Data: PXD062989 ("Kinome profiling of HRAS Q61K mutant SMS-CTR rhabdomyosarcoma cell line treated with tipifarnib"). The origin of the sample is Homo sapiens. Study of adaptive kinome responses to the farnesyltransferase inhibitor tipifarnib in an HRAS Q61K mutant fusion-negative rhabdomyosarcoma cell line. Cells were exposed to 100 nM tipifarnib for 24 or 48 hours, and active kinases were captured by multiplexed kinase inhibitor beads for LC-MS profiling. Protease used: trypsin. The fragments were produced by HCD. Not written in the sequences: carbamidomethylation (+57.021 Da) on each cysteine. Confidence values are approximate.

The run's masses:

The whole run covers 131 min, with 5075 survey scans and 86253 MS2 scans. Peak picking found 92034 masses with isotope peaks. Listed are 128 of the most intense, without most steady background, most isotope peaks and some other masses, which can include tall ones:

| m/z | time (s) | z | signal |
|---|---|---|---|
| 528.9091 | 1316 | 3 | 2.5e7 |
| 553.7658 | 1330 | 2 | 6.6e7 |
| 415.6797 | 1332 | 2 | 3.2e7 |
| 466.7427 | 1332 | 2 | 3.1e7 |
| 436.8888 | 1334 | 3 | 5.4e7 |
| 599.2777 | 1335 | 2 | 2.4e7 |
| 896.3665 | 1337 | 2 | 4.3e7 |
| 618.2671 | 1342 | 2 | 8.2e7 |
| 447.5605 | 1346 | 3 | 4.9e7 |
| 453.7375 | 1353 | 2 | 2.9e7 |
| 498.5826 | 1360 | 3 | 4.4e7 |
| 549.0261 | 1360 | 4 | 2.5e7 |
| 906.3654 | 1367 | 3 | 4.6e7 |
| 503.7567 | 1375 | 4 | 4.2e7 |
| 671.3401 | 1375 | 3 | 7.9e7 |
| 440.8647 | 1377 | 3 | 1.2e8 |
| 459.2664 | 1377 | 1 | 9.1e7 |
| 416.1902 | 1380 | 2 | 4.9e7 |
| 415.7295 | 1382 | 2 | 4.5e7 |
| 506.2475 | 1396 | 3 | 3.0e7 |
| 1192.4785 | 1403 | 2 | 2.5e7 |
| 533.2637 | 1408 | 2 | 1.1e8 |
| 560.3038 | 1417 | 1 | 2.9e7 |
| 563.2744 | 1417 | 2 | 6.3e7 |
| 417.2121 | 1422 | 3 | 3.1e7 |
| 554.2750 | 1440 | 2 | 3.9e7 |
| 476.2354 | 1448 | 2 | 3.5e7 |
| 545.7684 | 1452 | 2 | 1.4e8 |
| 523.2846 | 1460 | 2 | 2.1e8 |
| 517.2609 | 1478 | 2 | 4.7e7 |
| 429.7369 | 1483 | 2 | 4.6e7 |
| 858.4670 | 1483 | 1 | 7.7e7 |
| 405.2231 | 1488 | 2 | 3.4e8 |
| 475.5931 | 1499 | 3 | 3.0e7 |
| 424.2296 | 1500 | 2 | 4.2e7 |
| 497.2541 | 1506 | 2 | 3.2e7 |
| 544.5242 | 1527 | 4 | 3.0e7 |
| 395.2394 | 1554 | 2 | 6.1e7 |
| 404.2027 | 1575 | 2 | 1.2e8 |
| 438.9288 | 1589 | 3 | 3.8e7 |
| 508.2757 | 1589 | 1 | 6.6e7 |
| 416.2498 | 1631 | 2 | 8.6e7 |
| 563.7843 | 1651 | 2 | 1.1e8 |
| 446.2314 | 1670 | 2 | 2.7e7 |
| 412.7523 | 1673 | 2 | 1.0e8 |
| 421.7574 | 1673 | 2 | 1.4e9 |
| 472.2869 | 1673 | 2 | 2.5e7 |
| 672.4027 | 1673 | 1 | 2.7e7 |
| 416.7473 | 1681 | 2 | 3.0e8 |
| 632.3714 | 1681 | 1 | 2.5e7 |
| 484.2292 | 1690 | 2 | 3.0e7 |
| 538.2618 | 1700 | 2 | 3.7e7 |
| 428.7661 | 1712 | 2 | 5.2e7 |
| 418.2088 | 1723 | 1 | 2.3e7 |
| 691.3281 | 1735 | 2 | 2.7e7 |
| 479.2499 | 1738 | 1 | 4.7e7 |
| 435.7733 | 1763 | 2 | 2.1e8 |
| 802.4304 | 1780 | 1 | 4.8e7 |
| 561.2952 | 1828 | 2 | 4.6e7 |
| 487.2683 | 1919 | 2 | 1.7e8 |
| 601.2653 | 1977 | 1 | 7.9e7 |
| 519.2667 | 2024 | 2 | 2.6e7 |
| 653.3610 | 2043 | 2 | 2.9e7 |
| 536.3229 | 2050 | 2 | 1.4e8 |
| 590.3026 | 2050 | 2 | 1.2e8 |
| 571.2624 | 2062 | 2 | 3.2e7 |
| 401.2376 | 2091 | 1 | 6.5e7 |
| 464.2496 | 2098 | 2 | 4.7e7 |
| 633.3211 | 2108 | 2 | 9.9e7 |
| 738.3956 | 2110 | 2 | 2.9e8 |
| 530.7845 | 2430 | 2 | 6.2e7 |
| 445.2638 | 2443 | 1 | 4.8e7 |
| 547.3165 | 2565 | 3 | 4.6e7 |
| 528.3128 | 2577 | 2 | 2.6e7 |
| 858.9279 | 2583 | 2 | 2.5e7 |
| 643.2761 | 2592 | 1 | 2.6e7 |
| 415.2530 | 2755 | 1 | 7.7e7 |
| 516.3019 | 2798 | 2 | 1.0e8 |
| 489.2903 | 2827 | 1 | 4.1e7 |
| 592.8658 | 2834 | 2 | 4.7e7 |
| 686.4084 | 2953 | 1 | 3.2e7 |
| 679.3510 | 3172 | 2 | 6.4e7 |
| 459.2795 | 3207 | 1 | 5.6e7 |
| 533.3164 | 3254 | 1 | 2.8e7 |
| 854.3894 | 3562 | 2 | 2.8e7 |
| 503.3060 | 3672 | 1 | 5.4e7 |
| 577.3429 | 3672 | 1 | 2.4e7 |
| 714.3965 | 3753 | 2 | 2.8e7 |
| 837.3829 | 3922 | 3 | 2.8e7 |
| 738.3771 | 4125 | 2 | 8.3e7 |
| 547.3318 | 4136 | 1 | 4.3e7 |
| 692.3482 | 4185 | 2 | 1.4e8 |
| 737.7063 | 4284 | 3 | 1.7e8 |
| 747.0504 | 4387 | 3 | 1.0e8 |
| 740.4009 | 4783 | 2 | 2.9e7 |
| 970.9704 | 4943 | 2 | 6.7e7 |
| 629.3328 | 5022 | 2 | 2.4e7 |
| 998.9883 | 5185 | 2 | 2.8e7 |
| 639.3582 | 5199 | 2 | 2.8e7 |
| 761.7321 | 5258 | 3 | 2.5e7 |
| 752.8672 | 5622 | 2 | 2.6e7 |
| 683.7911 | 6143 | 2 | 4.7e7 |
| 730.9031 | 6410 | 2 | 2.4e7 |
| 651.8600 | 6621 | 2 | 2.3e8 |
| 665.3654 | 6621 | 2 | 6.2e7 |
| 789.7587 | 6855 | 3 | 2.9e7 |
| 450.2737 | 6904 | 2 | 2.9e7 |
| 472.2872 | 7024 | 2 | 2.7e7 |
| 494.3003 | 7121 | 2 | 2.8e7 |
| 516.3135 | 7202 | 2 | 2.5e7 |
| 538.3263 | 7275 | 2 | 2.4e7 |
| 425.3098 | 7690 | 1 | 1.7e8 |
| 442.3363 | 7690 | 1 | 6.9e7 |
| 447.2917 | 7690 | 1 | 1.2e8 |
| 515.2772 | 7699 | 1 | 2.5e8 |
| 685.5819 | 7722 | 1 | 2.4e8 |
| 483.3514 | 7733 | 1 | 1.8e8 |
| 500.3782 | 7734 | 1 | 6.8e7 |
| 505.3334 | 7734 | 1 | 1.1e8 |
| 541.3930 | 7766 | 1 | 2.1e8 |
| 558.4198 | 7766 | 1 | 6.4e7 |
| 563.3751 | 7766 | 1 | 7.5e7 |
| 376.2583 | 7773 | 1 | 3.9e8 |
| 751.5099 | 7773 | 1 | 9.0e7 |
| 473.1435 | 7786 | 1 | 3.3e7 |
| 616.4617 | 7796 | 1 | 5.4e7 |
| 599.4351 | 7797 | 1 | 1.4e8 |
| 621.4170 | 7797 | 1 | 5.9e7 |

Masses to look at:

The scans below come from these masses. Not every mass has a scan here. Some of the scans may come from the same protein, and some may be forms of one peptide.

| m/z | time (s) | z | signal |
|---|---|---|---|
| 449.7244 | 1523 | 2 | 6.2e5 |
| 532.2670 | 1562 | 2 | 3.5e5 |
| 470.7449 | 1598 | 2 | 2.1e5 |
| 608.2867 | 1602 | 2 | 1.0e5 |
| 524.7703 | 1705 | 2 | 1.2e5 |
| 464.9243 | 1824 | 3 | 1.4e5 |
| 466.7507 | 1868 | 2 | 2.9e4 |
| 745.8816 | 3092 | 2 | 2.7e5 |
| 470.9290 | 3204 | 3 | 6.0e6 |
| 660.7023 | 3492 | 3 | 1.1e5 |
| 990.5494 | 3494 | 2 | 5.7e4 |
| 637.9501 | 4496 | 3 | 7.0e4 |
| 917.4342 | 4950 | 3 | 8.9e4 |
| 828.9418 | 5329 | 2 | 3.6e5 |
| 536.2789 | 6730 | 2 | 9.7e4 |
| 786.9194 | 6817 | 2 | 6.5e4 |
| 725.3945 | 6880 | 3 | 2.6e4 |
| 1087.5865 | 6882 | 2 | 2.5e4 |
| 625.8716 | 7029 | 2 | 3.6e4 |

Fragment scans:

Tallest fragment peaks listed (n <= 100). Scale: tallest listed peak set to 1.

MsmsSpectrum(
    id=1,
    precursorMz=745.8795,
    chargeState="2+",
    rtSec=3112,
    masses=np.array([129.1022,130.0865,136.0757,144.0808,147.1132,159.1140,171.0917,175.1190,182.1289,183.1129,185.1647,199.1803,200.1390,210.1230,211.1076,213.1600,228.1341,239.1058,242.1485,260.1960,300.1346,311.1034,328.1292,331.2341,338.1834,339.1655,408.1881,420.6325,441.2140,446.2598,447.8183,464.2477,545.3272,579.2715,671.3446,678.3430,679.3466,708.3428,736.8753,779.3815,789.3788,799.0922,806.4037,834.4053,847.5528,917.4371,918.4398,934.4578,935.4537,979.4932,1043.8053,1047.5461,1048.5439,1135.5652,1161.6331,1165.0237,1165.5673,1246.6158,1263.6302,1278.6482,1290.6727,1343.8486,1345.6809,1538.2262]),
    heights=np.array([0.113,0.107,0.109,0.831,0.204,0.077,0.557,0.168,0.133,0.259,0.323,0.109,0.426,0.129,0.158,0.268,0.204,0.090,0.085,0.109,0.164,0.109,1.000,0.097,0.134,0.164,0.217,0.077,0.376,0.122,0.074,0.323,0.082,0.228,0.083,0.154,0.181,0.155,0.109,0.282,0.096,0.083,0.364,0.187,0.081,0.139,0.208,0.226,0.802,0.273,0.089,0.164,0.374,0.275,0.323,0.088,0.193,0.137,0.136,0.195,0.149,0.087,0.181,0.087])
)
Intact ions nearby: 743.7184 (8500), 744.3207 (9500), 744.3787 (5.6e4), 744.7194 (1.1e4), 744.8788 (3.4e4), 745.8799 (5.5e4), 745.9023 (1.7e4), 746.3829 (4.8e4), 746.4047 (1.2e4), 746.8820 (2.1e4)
Marked peaks:
* 147.11 = y1+
* 260.20 = y2+
* 331.23 = y3+
* 446.26 = y4+
* 545.33 = y5+
* 834.41 = y7+
* 935.45 = y8+
* 1048.54 = y9+
* 1135.57 = y10+
* 1263.63 = y11+
* 228.13 = b2+
* 129.10 = y1-H2O+
* 130.09 = y1-NH3+
* 917.44 = y8-H2O+
* 918.44 = y8-NH3+
* 1246.62 = y11-NH3+
* 1345.68 = y12-NH3+
* 210.12 = b2-H2O+
* 211.11 = b2-NH3+
* 338.18 = b3-H2O+
* 339.17 = b3-NH3+
* 200.14 = a2+
* 736.88 = prec-H2O++
Suggested sequence: QVQSLTCEVDALK - very high, 99%
Source protein: Vimentin (VIM, P08670)

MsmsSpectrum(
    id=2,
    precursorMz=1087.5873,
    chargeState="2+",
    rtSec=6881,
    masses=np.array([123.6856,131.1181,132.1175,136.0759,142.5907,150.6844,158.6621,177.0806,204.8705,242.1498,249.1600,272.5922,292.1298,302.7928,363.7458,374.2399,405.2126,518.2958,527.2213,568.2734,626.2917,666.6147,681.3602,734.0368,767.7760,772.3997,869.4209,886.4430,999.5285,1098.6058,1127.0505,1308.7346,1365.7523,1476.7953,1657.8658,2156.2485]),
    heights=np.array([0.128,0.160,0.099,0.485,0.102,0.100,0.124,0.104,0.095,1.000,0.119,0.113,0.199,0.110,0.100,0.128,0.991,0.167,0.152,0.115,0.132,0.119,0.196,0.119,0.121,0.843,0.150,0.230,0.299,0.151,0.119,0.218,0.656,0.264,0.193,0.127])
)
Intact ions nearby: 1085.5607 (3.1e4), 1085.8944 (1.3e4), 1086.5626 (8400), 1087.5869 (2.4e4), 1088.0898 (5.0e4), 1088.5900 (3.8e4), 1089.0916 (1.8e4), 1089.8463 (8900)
Marked peaks:
* 374.24 = y3+
* 772.40 = y6+
* 886.44 = y7+
* 999.53 = y8+
* 1308.73 = y11+
* 1365.75 = y12+
* 242.15 = b2+
* 405.21 = b3+
* 518.30 = b4+
* 681.36 = b5+
* 869.42 = y7-NH3+
* 1476.80 = y13-NH3+
* 292.13 = QY internal
* 527.22 = PWDQ internal
* 568.27 = QYLY internal
* 626.29 = PWDQV internal
* 136.08 = Y immonium
Suggested sequence: LQYLYQGPIVLNPWDQVK - very high, 99%
Source protein: Alpha-S2-casein (CSN1S2, P02663, Bos taurus), a common contaminant

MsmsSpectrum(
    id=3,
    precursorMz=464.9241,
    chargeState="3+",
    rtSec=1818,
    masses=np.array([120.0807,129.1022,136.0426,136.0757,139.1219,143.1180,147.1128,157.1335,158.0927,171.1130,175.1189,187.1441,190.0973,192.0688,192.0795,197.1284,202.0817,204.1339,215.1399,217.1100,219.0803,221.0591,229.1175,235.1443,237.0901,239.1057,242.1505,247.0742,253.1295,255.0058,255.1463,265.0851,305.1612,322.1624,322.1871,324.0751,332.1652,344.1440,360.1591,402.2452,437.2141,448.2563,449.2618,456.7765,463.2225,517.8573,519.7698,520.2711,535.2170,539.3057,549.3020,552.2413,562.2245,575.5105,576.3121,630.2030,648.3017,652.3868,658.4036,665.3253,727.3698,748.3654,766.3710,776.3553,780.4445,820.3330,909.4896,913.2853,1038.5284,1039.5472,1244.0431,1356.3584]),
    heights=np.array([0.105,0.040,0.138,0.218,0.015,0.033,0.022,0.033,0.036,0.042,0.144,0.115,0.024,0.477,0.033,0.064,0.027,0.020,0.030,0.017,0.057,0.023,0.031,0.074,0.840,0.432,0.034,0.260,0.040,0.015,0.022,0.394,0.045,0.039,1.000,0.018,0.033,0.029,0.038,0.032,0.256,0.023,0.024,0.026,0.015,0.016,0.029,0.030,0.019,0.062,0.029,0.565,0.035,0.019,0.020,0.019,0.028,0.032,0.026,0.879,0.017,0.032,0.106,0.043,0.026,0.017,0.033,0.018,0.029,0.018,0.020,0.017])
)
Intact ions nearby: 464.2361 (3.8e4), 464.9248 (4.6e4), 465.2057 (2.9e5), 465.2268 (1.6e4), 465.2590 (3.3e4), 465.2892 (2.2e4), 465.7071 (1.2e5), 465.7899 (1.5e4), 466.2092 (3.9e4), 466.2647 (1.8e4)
Marked peaks:
* 175.12 = y1+
* 402.25 = y3+
* 539.31 = y4+
* 652.39 = y5+
* 780.44 = y6+
* 909.49 = y7+
* 1038.53 = y8+
* 519.77 = y8++
* 576.31 = y9++
* 171.11 = b2+
* 242.15 = b3+
* 158.09 = y1-NH3+
* 143.12 = a2+
* 520.27 = y8++ 13C
Suggested sequence: IGALEEQLHQVR - high, 90%
Source protein: Keratin, type I cytoskeletal 27 (KRT27, Q7Z3Y8) (or a close relative), a common contaminant

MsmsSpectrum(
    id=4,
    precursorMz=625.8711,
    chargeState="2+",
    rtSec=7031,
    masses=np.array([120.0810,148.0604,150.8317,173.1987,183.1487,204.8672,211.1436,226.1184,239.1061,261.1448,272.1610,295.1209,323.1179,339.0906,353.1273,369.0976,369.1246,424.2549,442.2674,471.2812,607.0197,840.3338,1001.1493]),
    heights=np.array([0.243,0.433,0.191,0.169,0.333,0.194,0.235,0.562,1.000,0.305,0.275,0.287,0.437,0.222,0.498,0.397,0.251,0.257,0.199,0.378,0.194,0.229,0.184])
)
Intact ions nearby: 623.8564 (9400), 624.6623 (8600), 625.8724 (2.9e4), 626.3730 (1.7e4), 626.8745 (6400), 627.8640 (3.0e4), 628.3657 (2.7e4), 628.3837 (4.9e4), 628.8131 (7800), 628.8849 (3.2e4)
Marked peaks:
* 148.06 = y1+
* 261.14 = y2+
* 471.28 = y4+
* 272.16 = b3+
* 442.27 = b5+
* 424.25 = b5-H2O+
Suggested sequence: SAILGLPQPLLE - high, 90%
Source protein: Exportin-5 (XPO5, Q9HAV4)

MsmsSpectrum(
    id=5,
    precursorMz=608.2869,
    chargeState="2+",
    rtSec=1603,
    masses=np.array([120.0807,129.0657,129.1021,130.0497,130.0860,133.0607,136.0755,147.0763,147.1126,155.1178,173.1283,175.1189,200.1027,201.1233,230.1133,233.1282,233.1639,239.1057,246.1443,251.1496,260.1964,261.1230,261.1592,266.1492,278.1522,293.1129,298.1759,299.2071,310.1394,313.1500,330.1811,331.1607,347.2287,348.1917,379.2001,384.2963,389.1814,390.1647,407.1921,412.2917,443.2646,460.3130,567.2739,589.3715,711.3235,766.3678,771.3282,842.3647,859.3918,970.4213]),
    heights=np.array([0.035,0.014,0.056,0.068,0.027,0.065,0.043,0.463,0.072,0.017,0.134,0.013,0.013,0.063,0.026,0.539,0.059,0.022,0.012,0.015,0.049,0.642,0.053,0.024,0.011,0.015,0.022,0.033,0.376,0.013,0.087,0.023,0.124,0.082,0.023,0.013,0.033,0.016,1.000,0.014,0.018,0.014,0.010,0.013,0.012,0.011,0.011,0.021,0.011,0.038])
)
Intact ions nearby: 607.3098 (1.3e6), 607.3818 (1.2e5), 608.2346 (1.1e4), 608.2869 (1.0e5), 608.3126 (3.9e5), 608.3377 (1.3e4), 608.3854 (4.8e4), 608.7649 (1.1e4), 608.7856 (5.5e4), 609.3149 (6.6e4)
Marked peaks:
* 133.06 = y1+
* 246.14 = y2+
* 129.07 = b2+
* 200.10 = b3+
* 567.27 = b6+
* 711.32 = b8+
* 842.36 = b9+
* 970.42 = b10+
Suggested sequence: AGAVMHSGMQIN - moderate, 75%
Source protein: Isoform ZAKbeta of Mitogen-activated protein kinase kinase kinase 20 (MAP3K20, Q9NYL2-2), if the peptide is right

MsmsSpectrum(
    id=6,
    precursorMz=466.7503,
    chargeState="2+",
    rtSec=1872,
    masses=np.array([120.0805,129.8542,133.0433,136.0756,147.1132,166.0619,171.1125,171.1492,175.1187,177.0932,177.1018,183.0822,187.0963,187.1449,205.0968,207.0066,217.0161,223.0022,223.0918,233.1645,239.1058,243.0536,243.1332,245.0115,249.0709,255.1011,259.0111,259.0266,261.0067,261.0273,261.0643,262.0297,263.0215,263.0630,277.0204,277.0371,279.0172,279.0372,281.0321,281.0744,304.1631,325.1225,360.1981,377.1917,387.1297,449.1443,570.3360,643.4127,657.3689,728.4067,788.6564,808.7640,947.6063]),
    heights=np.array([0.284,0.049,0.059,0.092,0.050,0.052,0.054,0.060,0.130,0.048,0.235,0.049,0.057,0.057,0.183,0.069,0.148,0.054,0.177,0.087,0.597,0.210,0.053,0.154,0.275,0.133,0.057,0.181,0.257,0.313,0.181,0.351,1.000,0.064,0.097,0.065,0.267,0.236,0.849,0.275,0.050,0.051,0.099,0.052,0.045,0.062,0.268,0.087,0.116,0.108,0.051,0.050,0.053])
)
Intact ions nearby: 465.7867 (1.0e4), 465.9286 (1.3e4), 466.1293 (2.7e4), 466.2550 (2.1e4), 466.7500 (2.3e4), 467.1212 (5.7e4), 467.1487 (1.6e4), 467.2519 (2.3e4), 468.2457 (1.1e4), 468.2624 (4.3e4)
Marked peaks:
* 175.12 = y1+
* 360.20 = y4+
* 570.34 = y6+
* 657.37 = y7+
* 728.41 = y8+
* 205.10 = b2+
* 177.10 = a2+
* 120.08 = F immonium
Suggested sequence: GFASPLGAGR - very high, 99%
Source protein: CDK5 and ABL1 enzyme substrate 1 (CABLES1, Q8TDN4)

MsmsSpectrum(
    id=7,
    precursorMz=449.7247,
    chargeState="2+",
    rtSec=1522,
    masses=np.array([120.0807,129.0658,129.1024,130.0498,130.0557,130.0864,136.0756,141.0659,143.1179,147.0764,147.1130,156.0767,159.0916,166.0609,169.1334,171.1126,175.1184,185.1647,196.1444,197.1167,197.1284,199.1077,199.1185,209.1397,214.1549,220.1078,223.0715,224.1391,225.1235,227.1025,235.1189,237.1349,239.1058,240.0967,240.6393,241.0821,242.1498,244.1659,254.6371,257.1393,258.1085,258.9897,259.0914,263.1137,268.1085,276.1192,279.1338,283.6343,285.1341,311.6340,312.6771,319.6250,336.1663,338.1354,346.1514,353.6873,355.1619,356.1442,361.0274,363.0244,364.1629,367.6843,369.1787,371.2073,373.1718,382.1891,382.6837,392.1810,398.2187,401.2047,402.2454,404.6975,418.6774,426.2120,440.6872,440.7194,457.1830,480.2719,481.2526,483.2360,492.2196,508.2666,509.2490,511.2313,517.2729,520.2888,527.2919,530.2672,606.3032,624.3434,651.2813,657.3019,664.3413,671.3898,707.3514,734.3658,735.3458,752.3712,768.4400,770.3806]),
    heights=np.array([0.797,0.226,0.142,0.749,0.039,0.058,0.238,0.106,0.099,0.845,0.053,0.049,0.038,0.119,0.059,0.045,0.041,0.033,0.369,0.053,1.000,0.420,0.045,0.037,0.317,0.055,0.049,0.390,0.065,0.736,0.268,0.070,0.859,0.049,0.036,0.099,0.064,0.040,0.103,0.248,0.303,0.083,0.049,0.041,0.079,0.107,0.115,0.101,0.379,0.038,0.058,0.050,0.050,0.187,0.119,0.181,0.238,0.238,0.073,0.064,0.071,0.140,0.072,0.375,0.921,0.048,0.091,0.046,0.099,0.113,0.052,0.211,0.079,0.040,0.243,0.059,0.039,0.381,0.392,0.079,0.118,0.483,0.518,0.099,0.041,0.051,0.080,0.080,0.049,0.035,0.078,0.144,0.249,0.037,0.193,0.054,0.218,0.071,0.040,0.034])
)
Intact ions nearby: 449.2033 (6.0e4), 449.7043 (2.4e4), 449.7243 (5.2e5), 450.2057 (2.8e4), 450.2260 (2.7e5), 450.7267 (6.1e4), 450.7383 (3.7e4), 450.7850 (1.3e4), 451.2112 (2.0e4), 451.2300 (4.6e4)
Marked peaks:
* 147.08 = y1+
* 276.12 = y2+
* 373.17 = y3+
* 657.30 = y5+
* 770.38 = y6+
* 242.15 = b2+
* 752.37 = b6+
* 129.07 = y1-H2O+
* 130.05 = y1-NH3+
* 258.11 = y2-H2O+
* 259.09 = y2-NH3+
* 355.16 = y3-H2O+
* 356.14 = y3-NH3+
* 492.22 = y4-H2O+
* 224.14 = b2-H2O+
* 225.12 = b2-NH3+
* 371.21 = b3-H2O+
* 508.27 = b4-H2O+
* 509.25 = b4-NH3+
* 254.64 = b4-H2O++
* 606.30 = b5-NH3+
* 734.37 = b6-H2O+
* 735.35 = b6-NH3+
* 367.68 = b6-H2O++
* 214.15 = a2+
* 440.72 = prec-H2O++
* 199.11 = PE-CO internal
* 227.10 = PE internal
* 235.12 = HP internal
* 257.14 = FH-CO internal
* 285.13 = FH internal
* 346.15 = HPE-H2O internal
* 364.16 = HPE internal
* 382.19 = FHP internal
* 398.22 = LFH internal
* 511.23 = FHPE internal
* 120.08 = F immonium
Suggested sequence: QLFHPEQ - low, 50% or QIFHPEQ - low, 50%
Source protein: Tubulin alpha-1B chain (TUBA1B, P68363) (or a close relative)

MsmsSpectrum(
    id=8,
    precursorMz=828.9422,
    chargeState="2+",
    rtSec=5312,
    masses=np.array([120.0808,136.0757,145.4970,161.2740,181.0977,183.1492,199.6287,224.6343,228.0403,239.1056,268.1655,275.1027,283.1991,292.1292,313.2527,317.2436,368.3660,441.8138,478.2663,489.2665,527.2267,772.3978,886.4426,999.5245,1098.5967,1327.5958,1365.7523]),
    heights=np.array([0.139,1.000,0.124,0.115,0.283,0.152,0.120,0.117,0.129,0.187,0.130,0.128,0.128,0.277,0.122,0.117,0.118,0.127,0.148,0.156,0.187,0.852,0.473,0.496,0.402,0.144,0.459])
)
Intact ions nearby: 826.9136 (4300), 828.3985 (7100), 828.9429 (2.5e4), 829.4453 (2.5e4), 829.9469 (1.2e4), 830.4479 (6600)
Against scan 2, the neutral mass is about 517.29 Da lighter. Recurring here: scan 2's y6+, y7+, y8+ and y12+.
Marked peaks:
* 489.27 = y4+
* 772.40 = y6+
* 886.44 = y7+
* 999.52 = y8+
* 1098.60 = y9+
* 1365.75 = y12+
* 292.13 = b2+
* 275.10 = b2-NH3+
* 268.17 = GPI internal
* 527.23 = PWDQ internal
* 136.08 = Y immonium
Suggested sequence: YQGPIVLNPWDQVK - high, 90%
Source protein: Alpha-S2-casein (CSN1S2, P02663, Bos taurus), a common contaminant

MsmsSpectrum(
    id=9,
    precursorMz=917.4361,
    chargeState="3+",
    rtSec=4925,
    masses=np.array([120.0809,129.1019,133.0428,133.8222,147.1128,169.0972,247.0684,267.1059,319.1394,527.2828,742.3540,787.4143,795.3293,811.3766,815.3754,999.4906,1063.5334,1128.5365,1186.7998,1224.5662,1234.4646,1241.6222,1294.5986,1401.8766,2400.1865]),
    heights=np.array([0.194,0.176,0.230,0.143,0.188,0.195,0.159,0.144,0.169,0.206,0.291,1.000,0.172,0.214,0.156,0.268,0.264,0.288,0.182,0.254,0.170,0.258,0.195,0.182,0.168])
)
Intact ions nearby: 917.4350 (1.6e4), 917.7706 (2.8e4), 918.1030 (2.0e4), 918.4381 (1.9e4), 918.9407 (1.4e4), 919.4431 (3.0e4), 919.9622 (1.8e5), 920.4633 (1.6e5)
Marked peaks:
* 147.11 = y1+
* 787.41 = y7+
* 1063.53 = y9+
* 1294.60 = y11+
* 742.35 = b6+
* 999.49 = b9+
* 1128.54 = b10+
* 1241.62 = b11+
* 129.10 = y1-H2O+
* 811.38 = b7-H2O+
* 169.10 = PA internal
* 120.08 = F immonium
* 133.04 = C(cam) immonium
Suggested sequence: AYHEQLSVAEITNACFEPANQMVK - high, 90%
Source protein: Tubulin alpha-1B chain (TUBA1B, P68363) (or a close relative)

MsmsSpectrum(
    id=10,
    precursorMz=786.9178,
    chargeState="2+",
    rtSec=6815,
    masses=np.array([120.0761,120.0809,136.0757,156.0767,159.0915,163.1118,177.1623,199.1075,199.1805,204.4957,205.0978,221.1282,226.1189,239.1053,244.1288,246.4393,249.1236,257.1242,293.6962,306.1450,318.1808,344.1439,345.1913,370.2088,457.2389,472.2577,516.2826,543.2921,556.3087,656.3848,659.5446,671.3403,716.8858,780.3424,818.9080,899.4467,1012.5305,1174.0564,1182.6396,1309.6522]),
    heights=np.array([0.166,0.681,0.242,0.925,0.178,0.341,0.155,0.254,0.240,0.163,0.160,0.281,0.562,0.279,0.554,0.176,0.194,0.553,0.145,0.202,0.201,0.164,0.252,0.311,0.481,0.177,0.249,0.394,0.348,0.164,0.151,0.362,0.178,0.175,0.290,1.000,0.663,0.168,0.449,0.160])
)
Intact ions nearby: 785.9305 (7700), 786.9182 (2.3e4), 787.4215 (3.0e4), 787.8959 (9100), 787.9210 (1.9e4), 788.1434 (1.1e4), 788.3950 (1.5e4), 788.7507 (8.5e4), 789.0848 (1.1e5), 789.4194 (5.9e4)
Marked peaks:
* 156.08 = y1+
* 257.12 = y2+
* 370.21 = y3+
* 457.24 = y4+
* 556.31 = y5+
* 671.34 = y6+
* 899.45 = y8+
* 1012.53 = y9+
* 1182.64 = y11+
* 244.13 = b3+
* 226.12 = b3-H2O+
* 543.29 = b6-H2O+
* 205.10 = FG internal
* 221.13 = TF-CO internal
* 249.12 = TF internal
* 306.15 = TFG internal
* 318.18 = FGL internal
* 344.14 = LDD internal
* 120.08 = F immonium
Suggested sequence: AATFGLILDDVSLTH - very high, 99%
Source protein: Prohibitin 1 (PHB1, P35232)

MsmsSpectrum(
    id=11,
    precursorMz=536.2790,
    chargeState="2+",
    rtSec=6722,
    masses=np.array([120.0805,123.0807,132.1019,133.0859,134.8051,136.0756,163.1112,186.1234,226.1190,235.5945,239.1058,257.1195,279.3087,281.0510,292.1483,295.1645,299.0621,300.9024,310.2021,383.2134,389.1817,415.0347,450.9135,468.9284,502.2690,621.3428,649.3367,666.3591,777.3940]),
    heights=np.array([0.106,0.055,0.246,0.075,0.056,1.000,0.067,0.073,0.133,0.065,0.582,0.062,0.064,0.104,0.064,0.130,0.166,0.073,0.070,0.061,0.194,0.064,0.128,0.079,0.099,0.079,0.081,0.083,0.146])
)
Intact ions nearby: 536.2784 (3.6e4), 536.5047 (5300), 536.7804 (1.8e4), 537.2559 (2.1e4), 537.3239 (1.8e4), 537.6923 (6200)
Marked peaks:
* 132.10 = y1+
* 295.16 = y2+
* 649.34 = b5+
* 777.39 = b6+
* 621.34 = a5+
* 226.12 = PQ internal
* 389.18 = PQY internal
* 502.27 = PQYL internal
* 120.08 = F immonium
* 136.08 = Y immonium
Suggested sequence: FPQYLQYL - low, 55%
Source protein: Alpha-S2-casein (CSN1S2, P02663, Bos taurus), a common contaminant, if the peptide is right

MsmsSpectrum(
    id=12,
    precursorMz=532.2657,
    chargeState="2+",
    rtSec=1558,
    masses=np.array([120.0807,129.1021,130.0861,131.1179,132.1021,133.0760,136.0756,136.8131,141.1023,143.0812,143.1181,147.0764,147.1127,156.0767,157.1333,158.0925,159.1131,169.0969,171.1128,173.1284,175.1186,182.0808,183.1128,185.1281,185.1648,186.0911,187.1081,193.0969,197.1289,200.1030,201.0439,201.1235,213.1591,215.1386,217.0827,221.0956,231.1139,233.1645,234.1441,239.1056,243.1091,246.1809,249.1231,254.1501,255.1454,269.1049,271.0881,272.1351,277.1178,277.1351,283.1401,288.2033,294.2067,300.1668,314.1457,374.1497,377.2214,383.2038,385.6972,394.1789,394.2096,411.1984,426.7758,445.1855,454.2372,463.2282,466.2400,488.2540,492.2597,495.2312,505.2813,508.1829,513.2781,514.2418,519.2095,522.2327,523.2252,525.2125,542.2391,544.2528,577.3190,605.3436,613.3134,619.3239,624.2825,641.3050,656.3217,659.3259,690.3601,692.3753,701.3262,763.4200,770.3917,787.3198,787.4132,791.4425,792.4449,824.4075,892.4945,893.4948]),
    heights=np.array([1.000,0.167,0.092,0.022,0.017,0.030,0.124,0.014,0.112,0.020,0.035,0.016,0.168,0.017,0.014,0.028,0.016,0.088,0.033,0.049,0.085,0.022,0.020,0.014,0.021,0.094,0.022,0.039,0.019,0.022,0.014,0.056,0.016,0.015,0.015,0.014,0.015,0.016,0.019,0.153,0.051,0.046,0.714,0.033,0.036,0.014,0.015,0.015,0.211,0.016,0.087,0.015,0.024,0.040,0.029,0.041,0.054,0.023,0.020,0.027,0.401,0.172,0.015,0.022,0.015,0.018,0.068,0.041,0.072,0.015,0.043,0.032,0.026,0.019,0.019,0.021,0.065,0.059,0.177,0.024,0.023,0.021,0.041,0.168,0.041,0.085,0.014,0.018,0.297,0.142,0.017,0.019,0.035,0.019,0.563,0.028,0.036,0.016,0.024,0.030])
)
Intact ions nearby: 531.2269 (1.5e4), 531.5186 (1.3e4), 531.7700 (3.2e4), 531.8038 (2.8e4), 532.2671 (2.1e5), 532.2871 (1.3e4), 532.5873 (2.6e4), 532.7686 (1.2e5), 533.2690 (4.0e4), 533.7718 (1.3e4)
Marked peaks:
* 147.11 = y1+
* 246.18 = y2+
* 377.22 = y3+
* 505.28 = y4+
* 619.32 = y5+
* 690.36 = y6+
* 787.41 = y7+
* 394.21 = y7++
* 277.12 = b2+
* 129.10 = y1-H2O+
* 130.09 = y1-NH3+
* 488.25 = y4-NH3+
* 770.39 = y7-NH3+
* 385.70 = y7-NH3++
* 249.12 = a2+
* 141.10 = PA-CO internal
* 169.10 = PA internal
* 231.11 = MV internal
* 243.11 = NQ internal
* 283.14 = PAN internal
* 314.15 = ANQ internal
* 374.15 = NQM internal
* 411.20 = PANQ internal
* 445.19 = ANQM internal
* 542.24 = PANQM internal
* 641.31 = PANQMV internal
* 120.08 = F immonium
Suggested sequence: FEPANQMVK - very high, 99%
Source protein: Tubulin alpha-1B chain (TUBA1B, P68363) (or a close relative)

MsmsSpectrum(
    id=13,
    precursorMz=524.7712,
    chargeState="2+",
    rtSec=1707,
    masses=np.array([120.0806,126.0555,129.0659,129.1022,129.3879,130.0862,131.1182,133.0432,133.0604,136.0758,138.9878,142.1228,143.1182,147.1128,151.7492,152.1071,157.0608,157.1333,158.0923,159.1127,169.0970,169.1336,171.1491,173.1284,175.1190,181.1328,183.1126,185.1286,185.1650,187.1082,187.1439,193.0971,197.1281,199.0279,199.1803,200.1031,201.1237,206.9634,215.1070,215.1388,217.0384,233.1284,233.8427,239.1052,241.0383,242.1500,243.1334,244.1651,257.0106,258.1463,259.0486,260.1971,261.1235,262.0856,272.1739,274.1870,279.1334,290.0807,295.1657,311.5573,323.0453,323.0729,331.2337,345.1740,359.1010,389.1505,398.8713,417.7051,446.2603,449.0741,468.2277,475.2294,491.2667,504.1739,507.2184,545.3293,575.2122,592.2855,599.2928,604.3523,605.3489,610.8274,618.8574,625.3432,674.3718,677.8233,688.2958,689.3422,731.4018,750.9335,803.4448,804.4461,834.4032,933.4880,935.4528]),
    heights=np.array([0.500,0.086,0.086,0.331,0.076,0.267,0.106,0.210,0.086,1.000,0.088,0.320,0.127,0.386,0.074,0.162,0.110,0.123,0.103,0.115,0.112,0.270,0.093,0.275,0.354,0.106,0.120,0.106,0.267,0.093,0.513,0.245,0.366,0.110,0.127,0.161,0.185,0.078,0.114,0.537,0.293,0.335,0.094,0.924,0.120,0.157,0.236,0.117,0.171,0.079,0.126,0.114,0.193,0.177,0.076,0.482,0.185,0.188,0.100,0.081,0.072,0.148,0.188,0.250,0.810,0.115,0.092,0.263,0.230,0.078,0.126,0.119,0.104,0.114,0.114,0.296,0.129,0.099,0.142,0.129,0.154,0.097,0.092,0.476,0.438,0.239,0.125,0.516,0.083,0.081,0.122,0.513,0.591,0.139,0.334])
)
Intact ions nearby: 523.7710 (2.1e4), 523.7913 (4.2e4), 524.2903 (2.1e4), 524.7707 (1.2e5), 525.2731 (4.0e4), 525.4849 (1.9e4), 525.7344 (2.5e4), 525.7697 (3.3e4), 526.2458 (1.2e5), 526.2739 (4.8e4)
Against scan 1, the neutral mass is about 442.22 Da lighter. Shared peaks include that scan's y1+, y2+, y3+, y4+, y5+, y7+ and y8+.
Marked peaks:
* 147.11 = y1+
* 260.20 = y2+
* 331.23 = y3+
* 446.26 = y4+
* 545.33 = y5+
* 674.37 = y6+
* 834.40 = y7+
* 417.71 = y7++
* 935.45 = y8+
* 468.23 = y8++
* 215.14 = b2+
* 129.10 = y1-H2O+
* 130.09 = y1-NH3+
* 197.13 = b2-H2O+
* 187.14 = a2+
* 389.15 = CEV internal
* 504.17 = CEVD internal
* 133.04 = C(cam) immonium
Suggested sequence: LTCEVDALK - very high, 99%
Source protein: Vimentin (VIM, P08670)

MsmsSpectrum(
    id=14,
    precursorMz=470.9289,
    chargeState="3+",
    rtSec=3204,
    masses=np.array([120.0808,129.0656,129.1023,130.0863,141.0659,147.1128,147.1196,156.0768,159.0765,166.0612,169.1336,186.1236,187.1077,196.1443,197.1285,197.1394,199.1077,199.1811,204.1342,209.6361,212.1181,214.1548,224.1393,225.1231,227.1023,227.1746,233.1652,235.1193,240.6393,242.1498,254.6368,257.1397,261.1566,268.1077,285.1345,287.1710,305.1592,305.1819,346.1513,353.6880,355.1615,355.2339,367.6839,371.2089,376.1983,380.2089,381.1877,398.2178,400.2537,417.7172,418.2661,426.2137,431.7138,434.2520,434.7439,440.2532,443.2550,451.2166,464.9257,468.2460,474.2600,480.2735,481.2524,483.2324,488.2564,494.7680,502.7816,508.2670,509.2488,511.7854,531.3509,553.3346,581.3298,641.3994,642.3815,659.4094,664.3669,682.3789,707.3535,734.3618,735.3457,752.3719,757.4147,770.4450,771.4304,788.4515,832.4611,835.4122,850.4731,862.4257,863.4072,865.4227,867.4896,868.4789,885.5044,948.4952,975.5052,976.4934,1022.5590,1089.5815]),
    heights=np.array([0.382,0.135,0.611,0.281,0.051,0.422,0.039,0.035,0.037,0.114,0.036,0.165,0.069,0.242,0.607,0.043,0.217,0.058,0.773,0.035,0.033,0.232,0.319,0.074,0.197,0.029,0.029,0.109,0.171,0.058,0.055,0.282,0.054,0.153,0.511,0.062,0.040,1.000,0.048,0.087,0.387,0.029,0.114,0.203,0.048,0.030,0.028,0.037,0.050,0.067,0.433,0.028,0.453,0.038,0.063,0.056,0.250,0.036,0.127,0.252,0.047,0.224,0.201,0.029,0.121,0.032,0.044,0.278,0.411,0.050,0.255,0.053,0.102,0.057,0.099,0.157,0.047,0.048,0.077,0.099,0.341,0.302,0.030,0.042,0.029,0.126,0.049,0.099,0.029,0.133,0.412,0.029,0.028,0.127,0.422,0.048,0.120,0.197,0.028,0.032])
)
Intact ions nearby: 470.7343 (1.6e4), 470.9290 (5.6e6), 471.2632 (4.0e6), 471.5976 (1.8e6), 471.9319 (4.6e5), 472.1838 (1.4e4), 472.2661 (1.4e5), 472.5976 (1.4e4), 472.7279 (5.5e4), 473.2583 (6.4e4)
Marked peaks:
* 147.11 = y1+
* 204.13 = y2+
* 305.18 = y3+
* 418.27 = y4+
* 209.64 = y4++
* 531.35 = y5+
* 659.41 = y6+
* 788.45 = y7+
* 885.50 = y8+
* 443.26 = y8++
* 1022.56 = y9+
* 511.79 = y9++
* 242.15 = b2+
* 752.37 = b6+
* 129.10 = y1-H2O+
* 130.09 = y1-NH3+
* 186.12 = y2-H2O+
* 187.11 = y2-NH3+
* 287.17 = y3-H2O+
* 400.25 = y4-H2O+
* 641.40 = y6-H2O+
* 642.38 = y6-NH3+
* 770.45 = y7-H2O+
* 771.43 = y7-NH3+
* 867.49 = y8-H2O+
* 868.48 = y8-NH3+
* 434.25 = y8-H2O++
* 434.74 = y8-NH3++
* 502.78 = y9-H2O++
* 224.14 = b2-H2O+
* 225.12 = b2-NH3+
* 371.21 = b3-H2O+
* 508.27 = b4-H2O+
* 509.25 = b4-NH3+
* 254.64 = b4-H2O++
* 734.36 = b6-H2O+
* 735.35 = b6-NH3+
* 367.68 = b6-H2O++
* 862.43 = b7-H2O+
* 863.41 = b7-NH3+
* 431.71 = b7-H2O++
* 975.51 = b8-H2O+
* 976.49 = b8-NH3+
* 488.26 = b8-H2O++
* 1089.58 = b9-NH3+
* 214.15 = a2+
* 464.93 = prec-H2O+++
* 141.07 = TG-H2O internal
* 159.08 = TG internal
* 199.11 = PE-CO internal
* 199.18 = LI-CO internal
* 227.10 = PE internal
* 227.17 = LI internal
* 235.12 = HP internal
* 257.14 = FH-CO internal
* 285.13 = FH internal
* 355.16 = PEQ internal
* 355.23 = QLI internal
* 398.22 = LFH internal
* 468.25 = PEQL internal
* 581.33 = PEQLI internal
* 682.38 = PEQLIT internal
* 120.08 = F immonium
Suggested sequence: QLFHPEQLITGK - moderate, 80% or QIFHPEQLITGK - very low, 15%
Source protein: Tubulin alpha-1B chain (TUBA1B, P68363) (or a close relative)

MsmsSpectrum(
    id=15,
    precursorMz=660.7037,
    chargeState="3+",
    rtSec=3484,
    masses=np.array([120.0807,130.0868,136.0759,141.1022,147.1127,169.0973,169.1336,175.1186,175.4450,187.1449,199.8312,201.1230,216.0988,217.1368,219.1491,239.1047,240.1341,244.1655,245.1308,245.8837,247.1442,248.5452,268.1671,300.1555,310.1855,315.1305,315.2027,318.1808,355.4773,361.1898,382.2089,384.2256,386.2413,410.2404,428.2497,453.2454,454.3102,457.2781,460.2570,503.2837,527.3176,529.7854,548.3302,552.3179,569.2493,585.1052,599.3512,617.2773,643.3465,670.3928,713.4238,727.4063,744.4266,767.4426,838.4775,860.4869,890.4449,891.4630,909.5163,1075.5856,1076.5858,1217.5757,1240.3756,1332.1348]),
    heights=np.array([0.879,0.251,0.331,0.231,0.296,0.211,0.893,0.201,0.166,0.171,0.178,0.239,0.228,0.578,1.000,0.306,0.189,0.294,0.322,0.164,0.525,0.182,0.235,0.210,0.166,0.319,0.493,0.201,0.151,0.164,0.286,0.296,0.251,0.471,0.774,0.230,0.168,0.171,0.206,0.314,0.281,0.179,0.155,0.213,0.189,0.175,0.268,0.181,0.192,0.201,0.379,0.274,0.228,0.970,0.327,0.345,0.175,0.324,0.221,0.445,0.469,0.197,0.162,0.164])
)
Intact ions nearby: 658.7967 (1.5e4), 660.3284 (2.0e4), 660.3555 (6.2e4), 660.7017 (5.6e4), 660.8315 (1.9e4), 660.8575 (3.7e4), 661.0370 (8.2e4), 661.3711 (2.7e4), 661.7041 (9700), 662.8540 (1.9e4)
Marked peaks:
* 147.11 = y1+
* 315.20 = y3+
* 386.24 = y4+
* 457.28 = y5+
* 599.35 = y7+
* 670.39 = y8+
* 767.44 = y9+
* 384.23 = y9++
* 838.48 = y10+
* 909.52 = y11+
* 247.14 = b2+
* 318.18 = b3+
* 460.26 = b5+
* 727.41 = b8+
* 130.09 = y1-NH3+
* 201.12 = y2-NH3+
* 219.15 = a2+
* 240.13 = AAP internal
* 268.17 = APV internal
* 382.21 = PAAAA internal
* 410.24 = PVAAA internal
* 453.25 = PAAAAA internal
* 120.08 = F immonium
Suggested sequence: FVAAAPVAAATTAAPAAAAAPAK - very high, 99%
Source protein: Large ribosomal subunit protein uL10 (RPLP0, P05388)

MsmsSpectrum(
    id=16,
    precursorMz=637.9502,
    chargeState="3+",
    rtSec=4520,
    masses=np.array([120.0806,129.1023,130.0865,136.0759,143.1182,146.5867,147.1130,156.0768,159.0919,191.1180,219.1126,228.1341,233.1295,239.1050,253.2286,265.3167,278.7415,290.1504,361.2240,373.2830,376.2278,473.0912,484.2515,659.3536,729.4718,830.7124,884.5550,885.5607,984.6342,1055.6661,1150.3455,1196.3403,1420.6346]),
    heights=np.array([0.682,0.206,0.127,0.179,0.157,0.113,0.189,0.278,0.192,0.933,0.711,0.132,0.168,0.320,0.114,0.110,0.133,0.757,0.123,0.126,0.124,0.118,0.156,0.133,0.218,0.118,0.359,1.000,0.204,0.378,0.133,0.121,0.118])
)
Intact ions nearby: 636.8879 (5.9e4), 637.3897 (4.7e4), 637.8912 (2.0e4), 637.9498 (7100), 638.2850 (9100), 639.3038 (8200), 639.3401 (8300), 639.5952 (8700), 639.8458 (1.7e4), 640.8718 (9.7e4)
Marked peaks: -
Suggested sequence: unidentified

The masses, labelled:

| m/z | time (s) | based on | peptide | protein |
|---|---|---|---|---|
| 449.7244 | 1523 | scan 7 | QLFHPEQ (I or L uncertain) | TUBA1B (or a close relative) |
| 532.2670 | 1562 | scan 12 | FEPANQMVK | TUBA1B (or a close relative) |
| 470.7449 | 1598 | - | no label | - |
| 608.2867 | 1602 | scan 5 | AGAVMHSGMQIN (uncertain) | MAP3K20, if the peptide is right |
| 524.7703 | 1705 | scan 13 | LTCEVDALK | VIM |
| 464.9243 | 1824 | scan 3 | IGALEEQLHQVR | KRT27 (or a close relative), a contaminant |
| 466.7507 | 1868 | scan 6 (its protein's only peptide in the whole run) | GFASPLGAGR | CABLES1 (rests on one peptide) |
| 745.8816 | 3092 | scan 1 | QVQSLTCEVDALK | VIM |
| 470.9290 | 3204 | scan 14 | QLFHPEQLITGK (I or L uncertain) | TUBA1B (or a close relative) |
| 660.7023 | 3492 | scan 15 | FVAAAPVAAATTAAPAAAAAPAK | RPLP0 |
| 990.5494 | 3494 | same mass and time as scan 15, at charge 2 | FVAAAPVAAATTAAPAAAAAPAK | RPLP0 |
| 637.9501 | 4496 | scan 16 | no label | - |
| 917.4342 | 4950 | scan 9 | AYHEQLSVAEITNACFEPANQMVK | TUBA1B (or a close relative) |
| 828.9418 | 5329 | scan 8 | YQGPIVLNPWDQVK | CSN1S2 of Bos taurus, a contaminant |
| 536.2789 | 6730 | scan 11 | FPQYLQYL (uncertain) | CSN1S2 of Bos taurus, a contaminant, if the peptide is right |
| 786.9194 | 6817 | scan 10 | AATFGLILDDVSLTH | PHB1 |
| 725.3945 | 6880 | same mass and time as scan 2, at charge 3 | LQYLYQGPIVLNPWDQVK | CSN1S2 of Bos taurus, a contaminant |
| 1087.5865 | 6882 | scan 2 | LQYLYQGPIVLNPWDQVK | CSN1S2 of Bos taurus, a contaminant |
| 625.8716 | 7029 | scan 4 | SAILGLPQPLLE | XPO5 |

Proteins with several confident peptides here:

- Scans 1 and 13: 2 peptides of Vimentin (VIM, P08670). These scans cover residues 322-334 of its 466 residues.
- Scans 2 and 8: 2 peptides of Alpha-S2-casein (CSN1S2, P02663, Bos taurus), a common contaminant. These scans cover residues 111-128 of its 222 residues. Scan 11 may belong here too.
- Scans 7, 9, 12 and 14: 4 peptides of Tubulin alpha-1B chain (TUBA1B, P68363). These scans cover residues 85-96 and 281-304 of its 451 residues. Each could also come from a close relative.